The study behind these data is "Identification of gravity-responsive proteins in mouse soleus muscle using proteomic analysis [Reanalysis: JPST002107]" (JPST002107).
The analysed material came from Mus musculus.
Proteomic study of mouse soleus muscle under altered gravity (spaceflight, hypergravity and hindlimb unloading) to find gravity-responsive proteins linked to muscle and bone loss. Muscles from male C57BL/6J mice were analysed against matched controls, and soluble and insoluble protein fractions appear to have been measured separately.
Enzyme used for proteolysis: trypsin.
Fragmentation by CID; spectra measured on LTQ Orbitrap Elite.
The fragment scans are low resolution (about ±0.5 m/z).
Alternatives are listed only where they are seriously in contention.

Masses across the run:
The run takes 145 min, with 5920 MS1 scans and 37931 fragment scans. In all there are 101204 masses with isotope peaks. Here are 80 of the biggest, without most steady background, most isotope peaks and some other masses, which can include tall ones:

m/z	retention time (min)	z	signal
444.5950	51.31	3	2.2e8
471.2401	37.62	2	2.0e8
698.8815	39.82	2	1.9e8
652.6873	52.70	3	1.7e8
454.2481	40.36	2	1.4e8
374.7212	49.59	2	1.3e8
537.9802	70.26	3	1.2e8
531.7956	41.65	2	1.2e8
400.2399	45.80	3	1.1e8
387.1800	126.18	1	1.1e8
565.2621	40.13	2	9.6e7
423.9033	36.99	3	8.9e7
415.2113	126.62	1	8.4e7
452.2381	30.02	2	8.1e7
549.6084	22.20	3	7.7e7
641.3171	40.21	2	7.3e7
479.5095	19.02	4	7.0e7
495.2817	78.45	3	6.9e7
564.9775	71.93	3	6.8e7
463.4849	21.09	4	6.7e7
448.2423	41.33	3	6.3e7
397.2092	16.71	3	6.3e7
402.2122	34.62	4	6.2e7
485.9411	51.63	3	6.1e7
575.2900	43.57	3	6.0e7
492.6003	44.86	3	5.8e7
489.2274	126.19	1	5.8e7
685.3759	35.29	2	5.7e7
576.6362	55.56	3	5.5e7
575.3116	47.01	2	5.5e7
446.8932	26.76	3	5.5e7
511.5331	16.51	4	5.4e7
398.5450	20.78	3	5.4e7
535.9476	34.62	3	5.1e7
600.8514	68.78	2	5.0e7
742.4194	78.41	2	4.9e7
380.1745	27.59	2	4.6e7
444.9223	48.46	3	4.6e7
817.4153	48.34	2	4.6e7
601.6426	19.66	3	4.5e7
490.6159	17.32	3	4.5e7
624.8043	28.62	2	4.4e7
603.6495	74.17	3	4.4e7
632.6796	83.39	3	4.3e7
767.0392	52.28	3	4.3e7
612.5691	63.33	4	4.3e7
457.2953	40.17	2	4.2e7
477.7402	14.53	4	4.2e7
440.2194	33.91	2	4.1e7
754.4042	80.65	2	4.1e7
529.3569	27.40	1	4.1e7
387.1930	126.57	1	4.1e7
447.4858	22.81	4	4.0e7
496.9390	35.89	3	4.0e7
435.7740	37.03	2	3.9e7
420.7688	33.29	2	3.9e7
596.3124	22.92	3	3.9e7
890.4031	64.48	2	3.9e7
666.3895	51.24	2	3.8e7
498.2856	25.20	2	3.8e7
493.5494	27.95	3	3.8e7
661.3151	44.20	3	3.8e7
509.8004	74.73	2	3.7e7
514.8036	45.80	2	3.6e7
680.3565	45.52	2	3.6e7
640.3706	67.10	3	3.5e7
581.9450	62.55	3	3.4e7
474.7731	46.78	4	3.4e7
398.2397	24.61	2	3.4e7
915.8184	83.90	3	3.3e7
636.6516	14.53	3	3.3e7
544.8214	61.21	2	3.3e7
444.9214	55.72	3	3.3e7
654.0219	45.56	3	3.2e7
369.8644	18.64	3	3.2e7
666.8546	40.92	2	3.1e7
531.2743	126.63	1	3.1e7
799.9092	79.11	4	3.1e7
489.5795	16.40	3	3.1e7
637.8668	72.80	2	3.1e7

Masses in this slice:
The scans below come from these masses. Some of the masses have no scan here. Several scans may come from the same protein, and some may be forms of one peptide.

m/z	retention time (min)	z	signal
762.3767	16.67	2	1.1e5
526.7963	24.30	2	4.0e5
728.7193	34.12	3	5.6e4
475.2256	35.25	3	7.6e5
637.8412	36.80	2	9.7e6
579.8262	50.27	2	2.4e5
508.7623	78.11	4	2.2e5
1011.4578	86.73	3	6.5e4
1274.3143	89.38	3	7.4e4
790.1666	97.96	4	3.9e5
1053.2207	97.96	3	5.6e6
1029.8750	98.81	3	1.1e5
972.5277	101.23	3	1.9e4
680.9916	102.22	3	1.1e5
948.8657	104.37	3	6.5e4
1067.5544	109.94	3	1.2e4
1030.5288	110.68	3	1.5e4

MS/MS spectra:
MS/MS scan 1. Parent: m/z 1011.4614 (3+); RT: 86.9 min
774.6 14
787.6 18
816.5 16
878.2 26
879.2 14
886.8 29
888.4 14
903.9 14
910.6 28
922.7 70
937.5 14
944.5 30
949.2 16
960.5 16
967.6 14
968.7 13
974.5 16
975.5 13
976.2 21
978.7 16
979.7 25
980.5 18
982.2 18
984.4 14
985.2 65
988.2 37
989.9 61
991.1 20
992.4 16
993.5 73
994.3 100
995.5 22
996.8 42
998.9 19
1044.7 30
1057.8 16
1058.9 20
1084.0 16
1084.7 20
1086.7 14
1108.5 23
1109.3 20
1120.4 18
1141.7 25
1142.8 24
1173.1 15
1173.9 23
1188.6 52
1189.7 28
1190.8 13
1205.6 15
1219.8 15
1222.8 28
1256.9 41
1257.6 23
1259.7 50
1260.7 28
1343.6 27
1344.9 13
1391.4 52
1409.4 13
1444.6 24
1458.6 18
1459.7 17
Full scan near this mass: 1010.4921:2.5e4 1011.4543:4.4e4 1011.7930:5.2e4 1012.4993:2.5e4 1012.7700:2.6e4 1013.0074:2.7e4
Assigned peaks:
m/z 922.7: y17(2+)
m/z 1188.6: b10
m/z 1259.7: b11
m/z 988.2: y18(2+)
m/z 944.5: b8
m/z 1260.7: b11 isotope
m/z 1189.7: b10 isotope
m/z 1444.6: b13
m/z 1257.6: y11
m/z 787.6: b14(2+)
m/z 888.4: b16(2+)
Leading candidate: LTEDEVEKLMAGQEDSNGCINYEAFVK (strong, 90%)
Protein: Myosin light chain 3 (Myl3, P09542)

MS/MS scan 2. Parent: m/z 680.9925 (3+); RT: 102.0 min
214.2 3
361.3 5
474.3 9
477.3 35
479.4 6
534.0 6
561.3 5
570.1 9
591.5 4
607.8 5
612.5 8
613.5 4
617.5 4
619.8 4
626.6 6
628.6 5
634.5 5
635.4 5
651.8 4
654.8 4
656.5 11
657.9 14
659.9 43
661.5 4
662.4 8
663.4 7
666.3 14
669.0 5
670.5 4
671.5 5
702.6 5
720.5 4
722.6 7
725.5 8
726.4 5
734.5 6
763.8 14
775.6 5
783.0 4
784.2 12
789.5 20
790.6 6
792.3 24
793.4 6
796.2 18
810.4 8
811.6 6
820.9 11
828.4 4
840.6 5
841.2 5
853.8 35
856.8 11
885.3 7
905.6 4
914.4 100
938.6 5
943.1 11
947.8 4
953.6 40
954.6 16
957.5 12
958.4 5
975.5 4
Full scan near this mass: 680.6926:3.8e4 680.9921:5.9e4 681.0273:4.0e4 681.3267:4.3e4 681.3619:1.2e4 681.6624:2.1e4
Assigned peaks:
m/z 953.6: y8
m/z 853.8: y14(2+)
m/z 477.3: y8(2+)
m/z 796.2: y13(2+)
m/z 954.6: y8 isotope
m/z 657.9: y11(2+)
m/z 957.5: b7-H2O
m/z 856.8: y7
m/z 810.4: b6-H2O
m/z 612.5: y5
m/z 725.5: y6
m/z 722.6: y12(2+)
m/z 534.0: y9(2+)
m/z 958.4: b7-H2O isotope
m/z 726.4: y6 isotope
m/z 828.4: b6
m/z 975.5: b7
Leading candidate: (+57.02)-M(+15.99)MDFETFLPMLQHISK (weak, 55%); else M(+15.99)M(+57.02)DFETFLPMLQHISK (very weak, 30%)
Protein: Myosin light chain 3 (Myl3, P09542)

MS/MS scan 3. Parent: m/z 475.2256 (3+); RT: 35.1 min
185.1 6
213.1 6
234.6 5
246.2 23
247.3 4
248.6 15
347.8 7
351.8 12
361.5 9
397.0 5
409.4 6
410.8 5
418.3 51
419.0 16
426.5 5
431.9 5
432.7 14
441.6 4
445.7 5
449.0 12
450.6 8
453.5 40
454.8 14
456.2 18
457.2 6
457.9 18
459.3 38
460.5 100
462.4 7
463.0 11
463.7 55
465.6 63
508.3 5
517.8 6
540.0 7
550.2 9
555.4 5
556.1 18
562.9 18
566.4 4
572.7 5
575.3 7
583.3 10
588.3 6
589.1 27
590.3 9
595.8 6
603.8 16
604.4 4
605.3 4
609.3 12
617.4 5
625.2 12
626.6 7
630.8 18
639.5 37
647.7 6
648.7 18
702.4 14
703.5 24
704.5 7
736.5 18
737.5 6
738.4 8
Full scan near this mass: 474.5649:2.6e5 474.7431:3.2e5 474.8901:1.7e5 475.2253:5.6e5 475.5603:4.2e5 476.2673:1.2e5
Assigned peaks:
m/z 418.3: b7(2+)
m/z 453.5: b8(2+)
m/z 639.5: b12(2+)
m/z 603.8: b11(2+)
m/z 702.4: y7
m/z 351.8: y7(2+)
m/z 575.3: b10(2+)
m/z 517.8: b9(2+)
Leading candidate: (+57.02)-DYEAEGIAKDGAK (weak, 60%); else D(+57.02)YEAEGIAKDGAK (very weak, 10%); else DYE(+57.02)AEGIAKDGAK (very weak, 5%); else DYEAE(+57.02)GIAKDGAK (very weak, 5%)
Protein: Methylcrotonoyl-CoA carboxylase beta chain, mitochondrial (Mccc2, Q3ULD5)

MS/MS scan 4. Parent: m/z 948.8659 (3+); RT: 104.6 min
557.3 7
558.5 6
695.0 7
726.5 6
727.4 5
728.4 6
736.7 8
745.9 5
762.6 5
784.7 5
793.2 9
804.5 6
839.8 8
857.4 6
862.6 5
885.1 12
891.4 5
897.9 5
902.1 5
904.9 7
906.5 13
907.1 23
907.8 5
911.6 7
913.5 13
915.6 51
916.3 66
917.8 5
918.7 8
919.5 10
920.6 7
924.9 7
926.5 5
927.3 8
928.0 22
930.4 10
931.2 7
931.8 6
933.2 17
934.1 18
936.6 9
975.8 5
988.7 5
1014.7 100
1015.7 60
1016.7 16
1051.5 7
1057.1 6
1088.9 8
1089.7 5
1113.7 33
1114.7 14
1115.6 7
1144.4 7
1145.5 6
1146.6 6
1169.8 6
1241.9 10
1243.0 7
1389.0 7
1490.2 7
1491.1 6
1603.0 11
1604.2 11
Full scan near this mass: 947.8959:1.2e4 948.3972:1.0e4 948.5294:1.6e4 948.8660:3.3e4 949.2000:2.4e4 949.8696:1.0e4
Assigned peaks:
m/z 1014.7: y9
m/z 916.3: b17(2+)
m/z 1015.7: y9 isotope
m/z 1113.7: y10
m/z 907.1: b17-H2O(2+)
m/z 1114.7: y10 isotope
m/z 1241.9: y11
m/z 793.2: y14(2+)
m/z 1144.4: y21(2+)
m/z 1243.0: y11 isotope
m/z 804.5: y7
m/z 728.4: y13(2+)
m/z 917.8: y8
m/z 745.9: b14(2+)
Leading candidate: (+43.01)-ASTVRPSFSLGNETLKVPLALFALNR (very weak, 30%)
Protein: Xaa-Pro dipeptidase (Pepd, Q11136), if the peptide is right

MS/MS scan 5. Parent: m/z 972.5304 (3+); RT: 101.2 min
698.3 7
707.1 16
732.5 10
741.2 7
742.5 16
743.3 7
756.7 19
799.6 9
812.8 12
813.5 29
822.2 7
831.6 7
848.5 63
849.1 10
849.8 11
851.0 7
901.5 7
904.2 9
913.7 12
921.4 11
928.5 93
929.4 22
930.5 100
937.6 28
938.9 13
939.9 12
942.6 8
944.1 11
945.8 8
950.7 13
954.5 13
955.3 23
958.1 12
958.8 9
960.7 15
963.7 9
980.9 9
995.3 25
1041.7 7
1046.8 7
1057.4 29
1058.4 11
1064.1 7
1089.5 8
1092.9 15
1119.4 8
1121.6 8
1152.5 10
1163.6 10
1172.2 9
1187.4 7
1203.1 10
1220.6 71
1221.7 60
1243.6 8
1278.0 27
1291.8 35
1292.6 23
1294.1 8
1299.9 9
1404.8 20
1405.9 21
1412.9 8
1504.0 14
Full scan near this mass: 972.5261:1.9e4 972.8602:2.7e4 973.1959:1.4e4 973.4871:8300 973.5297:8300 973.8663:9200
Assigned peaks:
m/z 930.5: b16(2+)
m/z 928.5: y9
m/z 1220.6: y11
m/z 848.5: b15(2+)
m/z 1221.7: y11 isotope
m/z 1291.8: y12
m/z 1057.4: y10
m/z 1278.0: b22(2+)
m/z 1292.6: y12 isotope
m/z 929.4: y9 isotope
m/z 1405.9: y13 isotope
m/z 1404.8: y13
m/z 756.7: b13(2+)
m/z 707.1: b12(2+)
m/z 1092.9: b19(2+)
m/z 1504.0: y14
m/z 1058.4: y10 isotope
m/z 1152.5: y20(2+)
m/z 732.5: y7
m/z 1412.9: b12
m/z 831.6: y8
m/z 1041.7: b9
Leading candidate: VIADNVKDWSK(+57.02)VVLAYEPVWAIGTGK (very weak, 25%); else VIADNVK(+57.02)DWSKVVLAYEPVWAIGTGK (very weak, 5%)
Protein: Triosephosphate isomerase (Tpi1, P17751), if the peptide is right

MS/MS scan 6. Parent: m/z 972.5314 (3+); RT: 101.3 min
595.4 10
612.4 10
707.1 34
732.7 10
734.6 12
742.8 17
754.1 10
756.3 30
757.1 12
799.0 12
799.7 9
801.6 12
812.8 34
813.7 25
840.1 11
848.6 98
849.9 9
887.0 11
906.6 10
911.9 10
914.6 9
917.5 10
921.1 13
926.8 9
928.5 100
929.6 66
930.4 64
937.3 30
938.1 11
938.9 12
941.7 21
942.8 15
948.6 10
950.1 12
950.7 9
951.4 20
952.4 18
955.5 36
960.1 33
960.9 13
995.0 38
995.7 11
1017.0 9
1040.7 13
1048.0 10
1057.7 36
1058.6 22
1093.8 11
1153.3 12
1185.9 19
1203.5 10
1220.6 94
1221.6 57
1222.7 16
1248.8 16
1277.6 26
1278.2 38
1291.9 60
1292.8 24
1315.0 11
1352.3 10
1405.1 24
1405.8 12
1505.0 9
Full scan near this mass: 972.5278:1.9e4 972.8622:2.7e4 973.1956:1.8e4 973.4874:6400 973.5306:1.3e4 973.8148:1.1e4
Assigned peaks:
m/z 928.5: y9
m/z 848.6: b15(2+)
m/z 1220.6: y11
m/z 929.6: y9 isotope
m/z 1291.9: y12
m/z 1221.6: y11 isotope
m/z 995.0: b17(2+)
m/z 1057.7: y10
m/z 812.8: b14(2+)
m/z 707.1: b12(2+)
m/z 756.3: b13(2+)
m/z 1405.1: y13
m/z 1292.8: y12 isotope
m/z 1058.6: y10 isotope
m/z 1185.9: b20(2+)
m/z 1040.7: y10-NH3
m/z 595.4: b6-NH3
m/z 732.7: y7
m/z 1352.3: y24(2+)
m/z 612.4: b6
Leading candidate: VIADNVKDWSK(+57.02)VVLAYEPVWAIGTGK (weak, 50%); else VIADNVK(+57.02)DWSKVVLAYEPVWAIGTGK (very weak, 15%)
Protein: Triosephosphate isomerase (Tpi1, P17751), if the peptide is right

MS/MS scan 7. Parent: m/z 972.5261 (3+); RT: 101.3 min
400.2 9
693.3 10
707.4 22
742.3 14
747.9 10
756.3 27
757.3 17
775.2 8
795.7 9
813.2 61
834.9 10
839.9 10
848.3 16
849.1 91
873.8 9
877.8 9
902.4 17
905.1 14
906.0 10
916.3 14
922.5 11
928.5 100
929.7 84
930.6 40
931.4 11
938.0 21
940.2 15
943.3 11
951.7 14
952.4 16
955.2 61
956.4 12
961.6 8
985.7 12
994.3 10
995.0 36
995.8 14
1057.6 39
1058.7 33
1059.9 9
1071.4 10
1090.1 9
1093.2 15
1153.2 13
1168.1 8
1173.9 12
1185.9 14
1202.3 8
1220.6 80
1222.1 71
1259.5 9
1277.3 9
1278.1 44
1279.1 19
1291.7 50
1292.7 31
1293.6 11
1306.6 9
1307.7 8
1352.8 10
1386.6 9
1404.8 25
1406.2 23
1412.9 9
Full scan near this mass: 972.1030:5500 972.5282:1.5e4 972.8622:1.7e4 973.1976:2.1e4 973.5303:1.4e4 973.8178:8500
Assigned peaks:
m/z 928.5: y9
m/z 1220.6: y11
m/z 813.2: b14(2+)
m/z 1291.7: y12
m/z 1278.1: b22(2+)
m/z 1057.6: y10
m/z 995.0: b17(2+)
m/z 1058.7: y10 isotope
m/z 1292.7: y12 isotope
m/z 756.3: b13(2+)
m/z 1404.8: y13
m/z 938.0: y17(2+)
m/z 905.1: b24(3+)
m/z 1185.9: b20(2+)
m/z 985.7: b17-H2O(2+)
m/z 1259.5: y22(2+)
m/z 1202.3: y21(2+)
Leading candidate: VIADNVKDWSK(+57.02)VVLAYEPVWAIGTGK (very weak, 25%); else VIADNVK(+57.02)DWSKVVLAYEPVWAIGTGK (very weak, 5%)
Protein: Triosephosphate isomerase (Tpi1, P17751), if the peptide is right

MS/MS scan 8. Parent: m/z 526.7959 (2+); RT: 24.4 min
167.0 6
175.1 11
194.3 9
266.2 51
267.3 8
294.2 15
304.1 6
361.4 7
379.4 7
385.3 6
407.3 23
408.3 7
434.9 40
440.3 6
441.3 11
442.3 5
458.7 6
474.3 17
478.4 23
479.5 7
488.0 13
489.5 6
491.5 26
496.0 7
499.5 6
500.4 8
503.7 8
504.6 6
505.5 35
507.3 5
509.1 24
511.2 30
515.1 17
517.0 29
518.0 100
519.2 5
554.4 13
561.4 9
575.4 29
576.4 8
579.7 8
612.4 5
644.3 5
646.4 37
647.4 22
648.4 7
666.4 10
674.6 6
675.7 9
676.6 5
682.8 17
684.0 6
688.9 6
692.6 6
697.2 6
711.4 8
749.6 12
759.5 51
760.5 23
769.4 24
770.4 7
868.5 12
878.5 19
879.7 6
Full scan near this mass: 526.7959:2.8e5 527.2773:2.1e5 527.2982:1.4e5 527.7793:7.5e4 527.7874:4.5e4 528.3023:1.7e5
Assigned peaks:
m/z 518.0: precursor-H2O(2+)
m/z 266.2: b3-H2O
m/z 434.9: y7(2+)
m/z 491.5: y8(2+)
m/z 769.4: y6
m/z 878.5: b8
m/z 554.4: y4
m/z 868.5: y7
m/z 749.6: b7
m/z 441.3: y3
m/z 175.1: y1
m/z 770.4: y6 isotope
m/z 304.1: y2
m/z 385.3: y6(2+)
m/z 612.4: b6
Leading candidate: ALVSQLHER (very strong, 99%)
Protein: Methylcrotonoyl-CoA carboxylase beta chain, mitochondrial (Mccc2, Q3ULD5)

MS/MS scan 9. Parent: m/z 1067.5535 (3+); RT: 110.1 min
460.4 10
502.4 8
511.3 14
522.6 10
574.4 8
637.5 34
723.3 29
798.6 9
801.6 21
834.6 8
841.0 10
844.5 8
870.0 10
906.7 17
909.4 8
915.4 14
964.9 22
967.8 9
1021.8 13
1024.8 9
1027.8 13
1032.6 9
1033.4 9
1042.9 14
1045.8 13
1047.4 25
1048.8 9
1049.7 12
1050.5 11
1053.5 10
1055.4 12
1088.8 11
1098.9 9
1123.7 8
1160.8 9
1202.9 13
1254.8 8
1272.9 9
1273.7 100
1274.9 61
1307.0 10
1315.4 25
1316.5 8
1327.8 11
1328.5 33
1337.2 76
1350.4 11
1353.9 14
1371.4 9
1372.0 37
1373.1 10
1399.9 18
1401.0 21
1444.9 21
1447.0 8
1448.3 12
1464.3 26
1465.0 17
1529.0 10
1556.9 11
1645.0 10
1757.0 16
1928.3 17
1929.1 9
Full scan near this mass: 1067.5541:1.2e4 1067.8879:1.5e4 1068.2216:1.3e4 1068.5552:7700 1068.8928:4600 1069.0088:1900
Assigned peaks:
m/z 1273.7: y11
m/z 1274.9: y11 isotope
m/z 637.5: y11(2+)
m/z 723.3: y12(2+) or b7-H2O
m/z 964.9: b19(2+)
m/z 801.6: y7
m/z 1444.9: y12
m/z 1401.0: y26(2+)
m/z 906.7: y17-H2O(2+)
m/z 1757.0: b18
m/z 1353.9: b13-H2O
m/z 915.4: y17(2+)
m/z 1021.8: y19(2+)
m/z 1556.9: b16
m/z 1327.8: y25-H2O(2+)
m/z 1645.0: y14
m/z 460.4: y4
m/z 1272.9: b12
m/z 1371.4: b26(2+)
m/z 1024.8: y29(3+)
m/z 1254.8: b12-H2O
m/z 1123.7: y21(2+)
Leading candidate: ELASQPDVDGFLVGGASLK(+43.01)PEFVDIINAKQ (weak, 40%)
Protein: Triosephosphate isomerase (Tpi1, P17751), if the peptide is right

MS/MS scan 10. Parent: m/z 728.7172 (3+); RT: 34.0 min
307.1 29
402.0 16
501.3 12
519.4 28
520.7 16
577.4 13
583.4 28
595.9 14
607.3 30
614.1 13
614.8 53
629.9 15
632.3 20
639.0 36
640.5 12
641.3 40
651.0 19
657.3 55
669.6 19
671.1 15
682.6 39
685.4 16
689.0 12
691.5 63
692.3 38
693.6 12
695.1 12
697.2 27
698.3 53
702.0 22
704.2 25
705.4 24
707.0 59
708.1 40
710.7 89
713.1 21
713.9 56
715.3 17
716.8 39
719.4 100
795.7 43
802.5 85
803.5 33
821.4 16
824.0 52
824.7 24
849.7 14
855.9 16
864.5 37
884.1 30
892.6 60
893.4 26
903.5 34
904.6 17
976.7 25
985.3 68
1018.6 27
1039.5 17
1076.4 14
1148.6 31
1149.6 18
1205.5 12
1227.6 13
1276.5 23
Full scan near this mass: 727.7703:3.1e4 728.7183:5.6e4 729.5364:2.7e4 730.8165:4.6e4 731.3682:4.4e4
Assigned peaks:
m/z 802.5: y7
m/z 985.3: y17(2+)
m/z 795.7: y14(2+)
m/z 641.3: b11(2+)
m/z 903.5: y8
m/z 803.5: y7 isotope
m/z 697.2: y12(2+)
m/z 1018.6: y9
m/z 904.6: y8 isotope
m/z 402.0: y7(2+)
m/z 577.4: b5-H2O
m/z 501.3: y4
m/z 695.1: y18(3+)
Leading candidate: TLGK(+58.01)HPVSC(+57.02)KDTPGFIVNR (very weak, 25%); else TLGKHPVSC(+57.02)K(+58.01)DTPGFIVNR (very weak, 10%)
Protein: Hydroxyacyl-coenzyme A dehydrogenase, mitochondrial (Hadh, Q61425), if the peptide is right

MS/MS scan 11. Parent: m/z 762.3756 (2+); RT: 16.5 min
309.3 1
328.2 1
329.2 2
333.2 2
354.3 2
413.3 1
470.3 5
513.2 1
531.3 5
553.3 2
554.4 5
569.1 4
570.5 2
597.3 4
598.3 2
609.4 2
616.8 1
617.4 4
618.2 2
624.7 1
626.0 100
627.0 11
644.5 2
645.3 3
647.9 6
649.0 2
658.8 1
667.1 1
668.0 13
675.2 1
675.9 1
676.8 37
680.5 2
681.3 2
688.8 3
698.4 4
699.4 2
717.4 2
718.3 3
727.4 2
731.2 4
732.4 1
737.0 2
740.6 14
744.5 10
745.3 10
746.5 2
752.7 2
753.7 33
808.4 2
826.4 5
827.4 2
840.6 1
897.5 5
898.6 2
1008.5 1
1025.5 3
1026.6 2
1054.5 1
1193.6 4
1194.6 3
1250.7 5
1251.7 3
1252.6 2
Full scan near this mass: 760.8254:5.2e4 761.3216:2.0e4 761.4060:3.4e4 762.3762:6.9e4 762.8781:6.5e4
Assigned peaks:
m/z 626.0: y10(2+)
m/z 753.7: precursor-H2O(2+)
m/z 1250.7: y10
m/z 897.5: y7
m/z 470.3: y3
m/z 1025.5: y8
m/z 1251.7: y10 isotope
m/z 609.4: b6-H2O
m/z 1026.6: y8 isotope
m/z 898.6: y7 isotope
Leading candidate: TATPQQAQEVH(+57.02)EK (very weak, 35%); else TATPQQAQEVHE(+57.02)K (very weak, 30%); else TATPQQAQEVHEK(+57.02) (very weak, 5%)
Protein: Triosephosphate isomerase (Tpi1, P17751), if the peptide is right

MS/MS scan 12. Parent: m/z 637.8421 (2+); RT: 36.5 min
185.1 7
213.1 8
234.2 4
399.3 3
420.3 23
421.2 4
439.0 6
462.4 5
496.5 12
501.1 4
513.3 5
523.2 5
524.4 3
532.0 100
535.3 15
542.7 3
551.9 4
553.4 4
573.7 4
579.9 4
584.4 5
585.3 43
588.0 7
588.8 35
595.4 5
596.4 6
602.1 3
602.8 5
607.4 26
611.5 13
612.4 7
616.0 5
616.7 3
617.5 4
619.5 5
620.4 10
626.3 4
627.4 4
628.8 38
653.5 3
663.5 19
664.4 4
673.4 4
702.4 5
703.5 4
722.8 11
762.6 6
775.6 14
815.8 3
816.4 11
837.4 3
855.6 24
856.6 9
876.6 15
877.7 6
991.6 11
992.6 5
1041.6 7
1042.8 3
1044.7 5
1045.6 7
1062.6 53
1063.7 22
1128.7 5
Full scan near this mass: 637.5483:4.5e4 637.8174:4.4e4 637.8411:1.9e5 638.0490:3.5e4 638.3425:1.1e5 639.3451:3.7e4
Assigned peaks:
m/z 532.0: y9(2+)
m/z 1062.6: y9
m/z 628.8: precursor-H2O(2+)
m/z 588.8: y10(2+)
m/z 855.6: b8
m/z 420.3: y3
m/z 1063.7: y9 isotope
m/z 663.5: y5
m/z 535.3: y4
m/z 876.6: y7
m/z 496.5: y8(2+)
m/z 991.6: y8
m/z 856.6: b8 isotope
m/z 213.1: b2
m/z 1041.6: b9
m/z 612.4: b6
m/z 1045.6: y9-NH3
m/z 762.6: y6
m/z 877.7: y7 isotope
m/z 1128.7: b10
m/z 584.4: a6
m/z 1044.7: y9-H2O
m/z 992.6: y8 isotope
m/z 595.4: b6-NH3
m/z 513.3: b5
m/z 421.2: y3 isotope
m/z 664.4: y5 isotope
m/z 234.2: y2
m/z 399.3: b4
Leading candidate: VIADNVKDWSK (very strong, 99%)
Protein: Triosephosphate isomerase (Tpi1, P17751)

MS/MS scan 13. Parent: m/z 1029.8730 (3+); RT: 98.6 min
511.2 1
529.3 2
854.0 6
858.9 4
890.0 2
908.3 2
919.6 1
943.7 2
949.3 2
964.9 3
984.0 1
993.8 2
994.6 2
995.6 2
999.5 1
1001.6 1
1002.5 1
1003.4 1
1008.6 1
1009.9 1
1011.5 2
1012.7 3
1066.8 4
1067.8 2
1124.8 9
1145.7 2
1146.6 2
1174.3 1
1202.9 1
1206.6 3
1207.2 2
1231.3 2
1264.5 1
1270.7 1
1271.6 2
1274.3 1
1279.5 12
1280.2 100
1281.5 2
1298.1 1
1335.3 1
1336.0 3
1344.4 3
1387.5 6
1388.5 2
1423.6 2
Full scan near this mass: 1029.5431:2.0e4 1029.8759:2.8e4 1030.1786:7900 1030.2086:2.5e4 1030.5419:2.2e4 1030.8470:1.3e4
Assigned peaks:
m/z 1280.2: y24(2+)
m/z 1124.8: y21(2+)
m/z 854.0: y24(3+)
m/z 858.9: y16(2+)
m/z 1344.4: y25(2+)
m/z 964.9: y18(2+)
m/z 1012.7: b10
m/z 1011.5: b20-H2O(2+)
m/z 1145.7: y10
m/z 949.3: y27(3+)
m/z 1146.6: y10 isotope
Leading candidate: ELASQPDVDGFLVGGASLK(+58.01)PEFVDIINAK (moderate, 65%)
Protein: Triosephosphate isomerase (Tpi1, P17751), if the peptide is right

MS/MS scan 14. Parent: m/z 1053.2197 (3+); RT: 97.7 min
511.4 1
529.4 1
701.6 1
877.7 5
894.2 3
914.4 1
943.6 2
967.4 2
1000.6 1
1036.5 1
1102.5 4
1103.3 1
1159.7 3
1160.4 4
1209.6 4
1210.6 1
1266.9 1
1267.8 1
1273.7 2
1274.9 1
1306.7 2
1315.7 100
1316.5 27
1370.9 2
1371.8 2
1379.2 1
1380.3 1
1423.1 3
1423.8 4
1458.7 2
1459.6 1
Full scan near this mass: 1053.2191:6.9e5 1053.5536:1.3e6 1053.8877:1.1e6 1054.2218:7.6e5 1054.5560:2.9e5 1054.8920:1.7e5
Assigned peaks:
m/z 1315.7: y25(2+)
m/z 1102.5: y21(2+)
m/z 1209.6: y23(2+)
m/z 1423.1: y27(2+)
m/z 894.2: y17(2+)
m/z 1458.7: y28(2+)
m/z 1273.7: y11
Leading candidate: ELASQPDVDGFLVGGASLKPEFVDIINAKQ (strong, 90%)
Protein: Triosephosphate isomerase (Tpi1, P17751)

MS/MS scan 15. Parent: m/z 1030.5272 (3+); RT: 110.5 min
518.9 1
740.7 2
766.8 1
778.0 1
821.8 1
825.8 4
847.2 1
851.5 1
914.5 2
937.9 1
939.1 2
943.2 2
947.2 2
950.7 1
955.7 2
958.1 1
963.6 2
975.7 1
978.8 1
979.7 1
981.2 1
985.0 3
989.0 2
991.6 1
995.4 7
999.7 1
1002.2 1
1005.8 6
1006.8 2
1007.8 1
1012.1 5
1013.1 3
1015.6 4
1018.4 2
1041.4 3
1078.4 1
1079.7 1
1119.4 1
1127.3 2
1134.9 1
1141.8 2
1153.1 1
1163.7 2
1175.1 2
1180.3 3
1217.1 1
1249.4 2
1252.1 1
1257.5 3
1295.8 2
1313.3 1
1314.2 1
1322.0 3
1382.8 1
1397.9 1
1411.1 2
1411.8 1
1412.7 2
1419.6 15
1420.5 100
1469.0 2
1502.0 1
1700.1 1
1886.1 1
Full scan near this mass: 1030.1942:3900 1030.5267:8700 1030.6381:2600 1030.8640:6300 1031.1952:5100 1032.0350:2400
Assigned peaks:
m/z 1419.6: y25(2+)
m/z 1015.6: b18-H2O(2+)
m/z 825.8: y7
m/z 1322.0: b23(2+)
m/z 1249.4: y22(2+)
m/z 1411.1: y25-H2O(2+)
Leading candidate: HIPDEIFLLTAEQIAQEVSEQHLSQGR picked at isotope +1 (weak, 60%); else HIPDEIFLLTAEQ(+0.98)IAQEVSEQHLSQGR (very weak, 10%)
Protein: NADP-dependent malic enzyme, mitochondrial (Me3, Q8BMF3), if the peptide is right

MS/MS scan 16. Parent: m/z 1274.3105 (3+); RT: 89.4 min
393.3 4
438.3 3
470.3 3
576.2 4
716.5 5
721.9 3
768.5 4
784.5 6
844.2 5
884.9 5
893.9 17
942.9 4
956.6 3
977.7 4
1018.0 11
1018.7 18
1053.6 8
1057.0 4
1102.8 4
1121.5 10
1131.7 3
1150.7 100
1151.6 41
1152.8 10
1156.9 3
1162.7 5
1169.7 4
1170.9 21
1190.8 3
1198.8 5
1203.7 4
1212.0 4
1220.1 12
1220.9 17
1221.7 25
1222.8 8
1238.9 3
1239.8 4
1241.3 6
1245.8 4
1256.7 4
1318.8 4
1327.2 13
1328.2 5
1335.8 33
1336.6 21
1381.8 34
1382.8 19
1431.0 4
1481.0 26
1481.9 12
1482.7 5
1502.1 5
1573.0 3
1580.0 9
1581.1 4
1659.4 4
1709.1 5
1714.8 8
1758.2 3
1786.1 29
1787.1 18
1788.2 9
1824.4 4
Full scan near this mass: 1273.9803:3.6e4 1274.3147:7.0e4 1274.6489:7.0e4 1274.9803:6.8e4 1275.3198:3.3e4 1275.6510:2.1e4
Assigned peaks:
m/z 1150.7: y10
m/z 1151.6: y10 isotope
m/z 1381.8: y12
m/z 1335.8: b25(2+)
m/z 1481.0: y13
m/z 1221.7: y11
m/z 1382.8: y12 isotope
m/z 1220.9: b23(2+)
m/z 893.9: b16(2+)
m/z 1327.2: b25-H2O(2+)
m/z 1481.9: y13 isotope
m/z 1018.0: y19(2+)
m/z 1121.5: b21(2+)
m/z 1580.0: y14
m/z 1053.6: y9
m/z 1222.8: y11 isotope
m/z 784.5: y6
m/z 1709.1: y15
m/z 716.5: b6
m/z 1581.1: y14 isotope
m/z 1102.8: b9
m/z 1431.0: b12
m/z 393.3: y3
m/z 956.6: y8
m/z 1573.0: b14
Leading candidate: KKC(+57.02)LGELIC(+57.02)TLNAAN(+0.98)VPAGTEVVC(+57.02)APPTAYIDFAR (weak, 50%); else KKC(+57.02)LGELIC(+57.02)TLN(+0.98)AANVPAGTEVVC(+57.02)APPTAYIDFAR (very weak, 35%)
Protein: Triosephosphate isomerase (Tpi1, P17751)

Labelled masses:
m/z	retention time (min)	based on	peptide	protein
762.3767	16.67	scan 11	TATPQQAQEVH(+57.02)EK (only a guess)	Tpi1, if the peptide is right
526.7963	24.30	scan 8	ALVSQLHER	Mccc2
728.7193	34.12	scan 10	TLGK(+58.01)HPVSC(+57.02)KDTPGFIVNR (only a guess)	Hadh, if the peptide is right
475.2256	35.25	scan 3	(+57.02)-DYEAEGIAKDGAK (site uncertain)	Mccc2
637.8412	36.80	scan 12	VIADNVKDWSK	Tpi1
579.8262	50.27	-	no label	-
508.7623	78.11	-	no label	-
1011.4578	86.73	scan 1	LTEDEVEKLMAGQEDSNGCINYEAFVK	Myl3
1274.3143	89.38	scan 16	KKC(+57.02)LGELIC(+57.02)TLNAAN(+0.98)VPAGTEVVC(+57.02)APPTAYIDFAR (site uncertain)	Tpi1
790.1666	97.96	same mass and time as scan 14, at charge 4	ELASQPDVDGFLVGGASLKPEFVDIINAKQ	Tpi1
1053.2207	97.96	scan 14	ELASQPDVDGFLVGGASLKPEFVDIINAKQ	Tpi1
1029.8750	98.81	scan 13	ELASQPDVDGFLVGGASLK(+58.01)PEFVDIINAK (uncertain)	Tpi1, if the peptide is right
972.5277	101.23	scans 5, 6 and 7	VIADNVKDWSK(+57.02)VVLAYEPVWAIGTGK (uncertain)	Tpi1, if the peptide is right
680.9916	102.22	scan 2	(+57.02)-M(+15.99)MDFETFLPMLQHISK (site uncertain)	Myl3
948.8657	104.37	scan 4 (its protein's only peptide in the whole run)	(+43.01)-ASTVRPSFSLGNETLKVPLALFALNR (only a guess)	Pepd, if the peptide is right (rests on one peptide)
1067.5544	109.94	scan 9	ELASQPDVDGFLVGGASLK(+43.01)PEFVDIINAKQ (only a guess)	Tpi1, if the peptide is right
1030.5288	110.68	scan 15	HIPDEIFLLTAEQIAQEVSEQHLSQGR picked at isotope +1 (uncertain)	Me3, if the peptide is right

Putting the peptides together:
- Scans 1 and 2: 2 peptides of Myosin light chain 3 (Myl3, P09542). These scans cover residues 117-132 and 173-199 of its 204 residues.
- Scans 3 and 8: 2 peptides of Methylcrotonoyl-CoA carboxylase beta chain, mitochondrial (Mccc2, Q3ULD5). These scans cover residues 51-59 and 412-424 of its 563 residues.
- Scans 12, 14 and 16: 3 peptides of Triosephosphate isomerase (Tpi1, P17751). These scans cover residues 19-53, 150-160 and 220-249 of its 249 residues. Scans 5, 6, 7, 9, 11 and 13 may belong here too.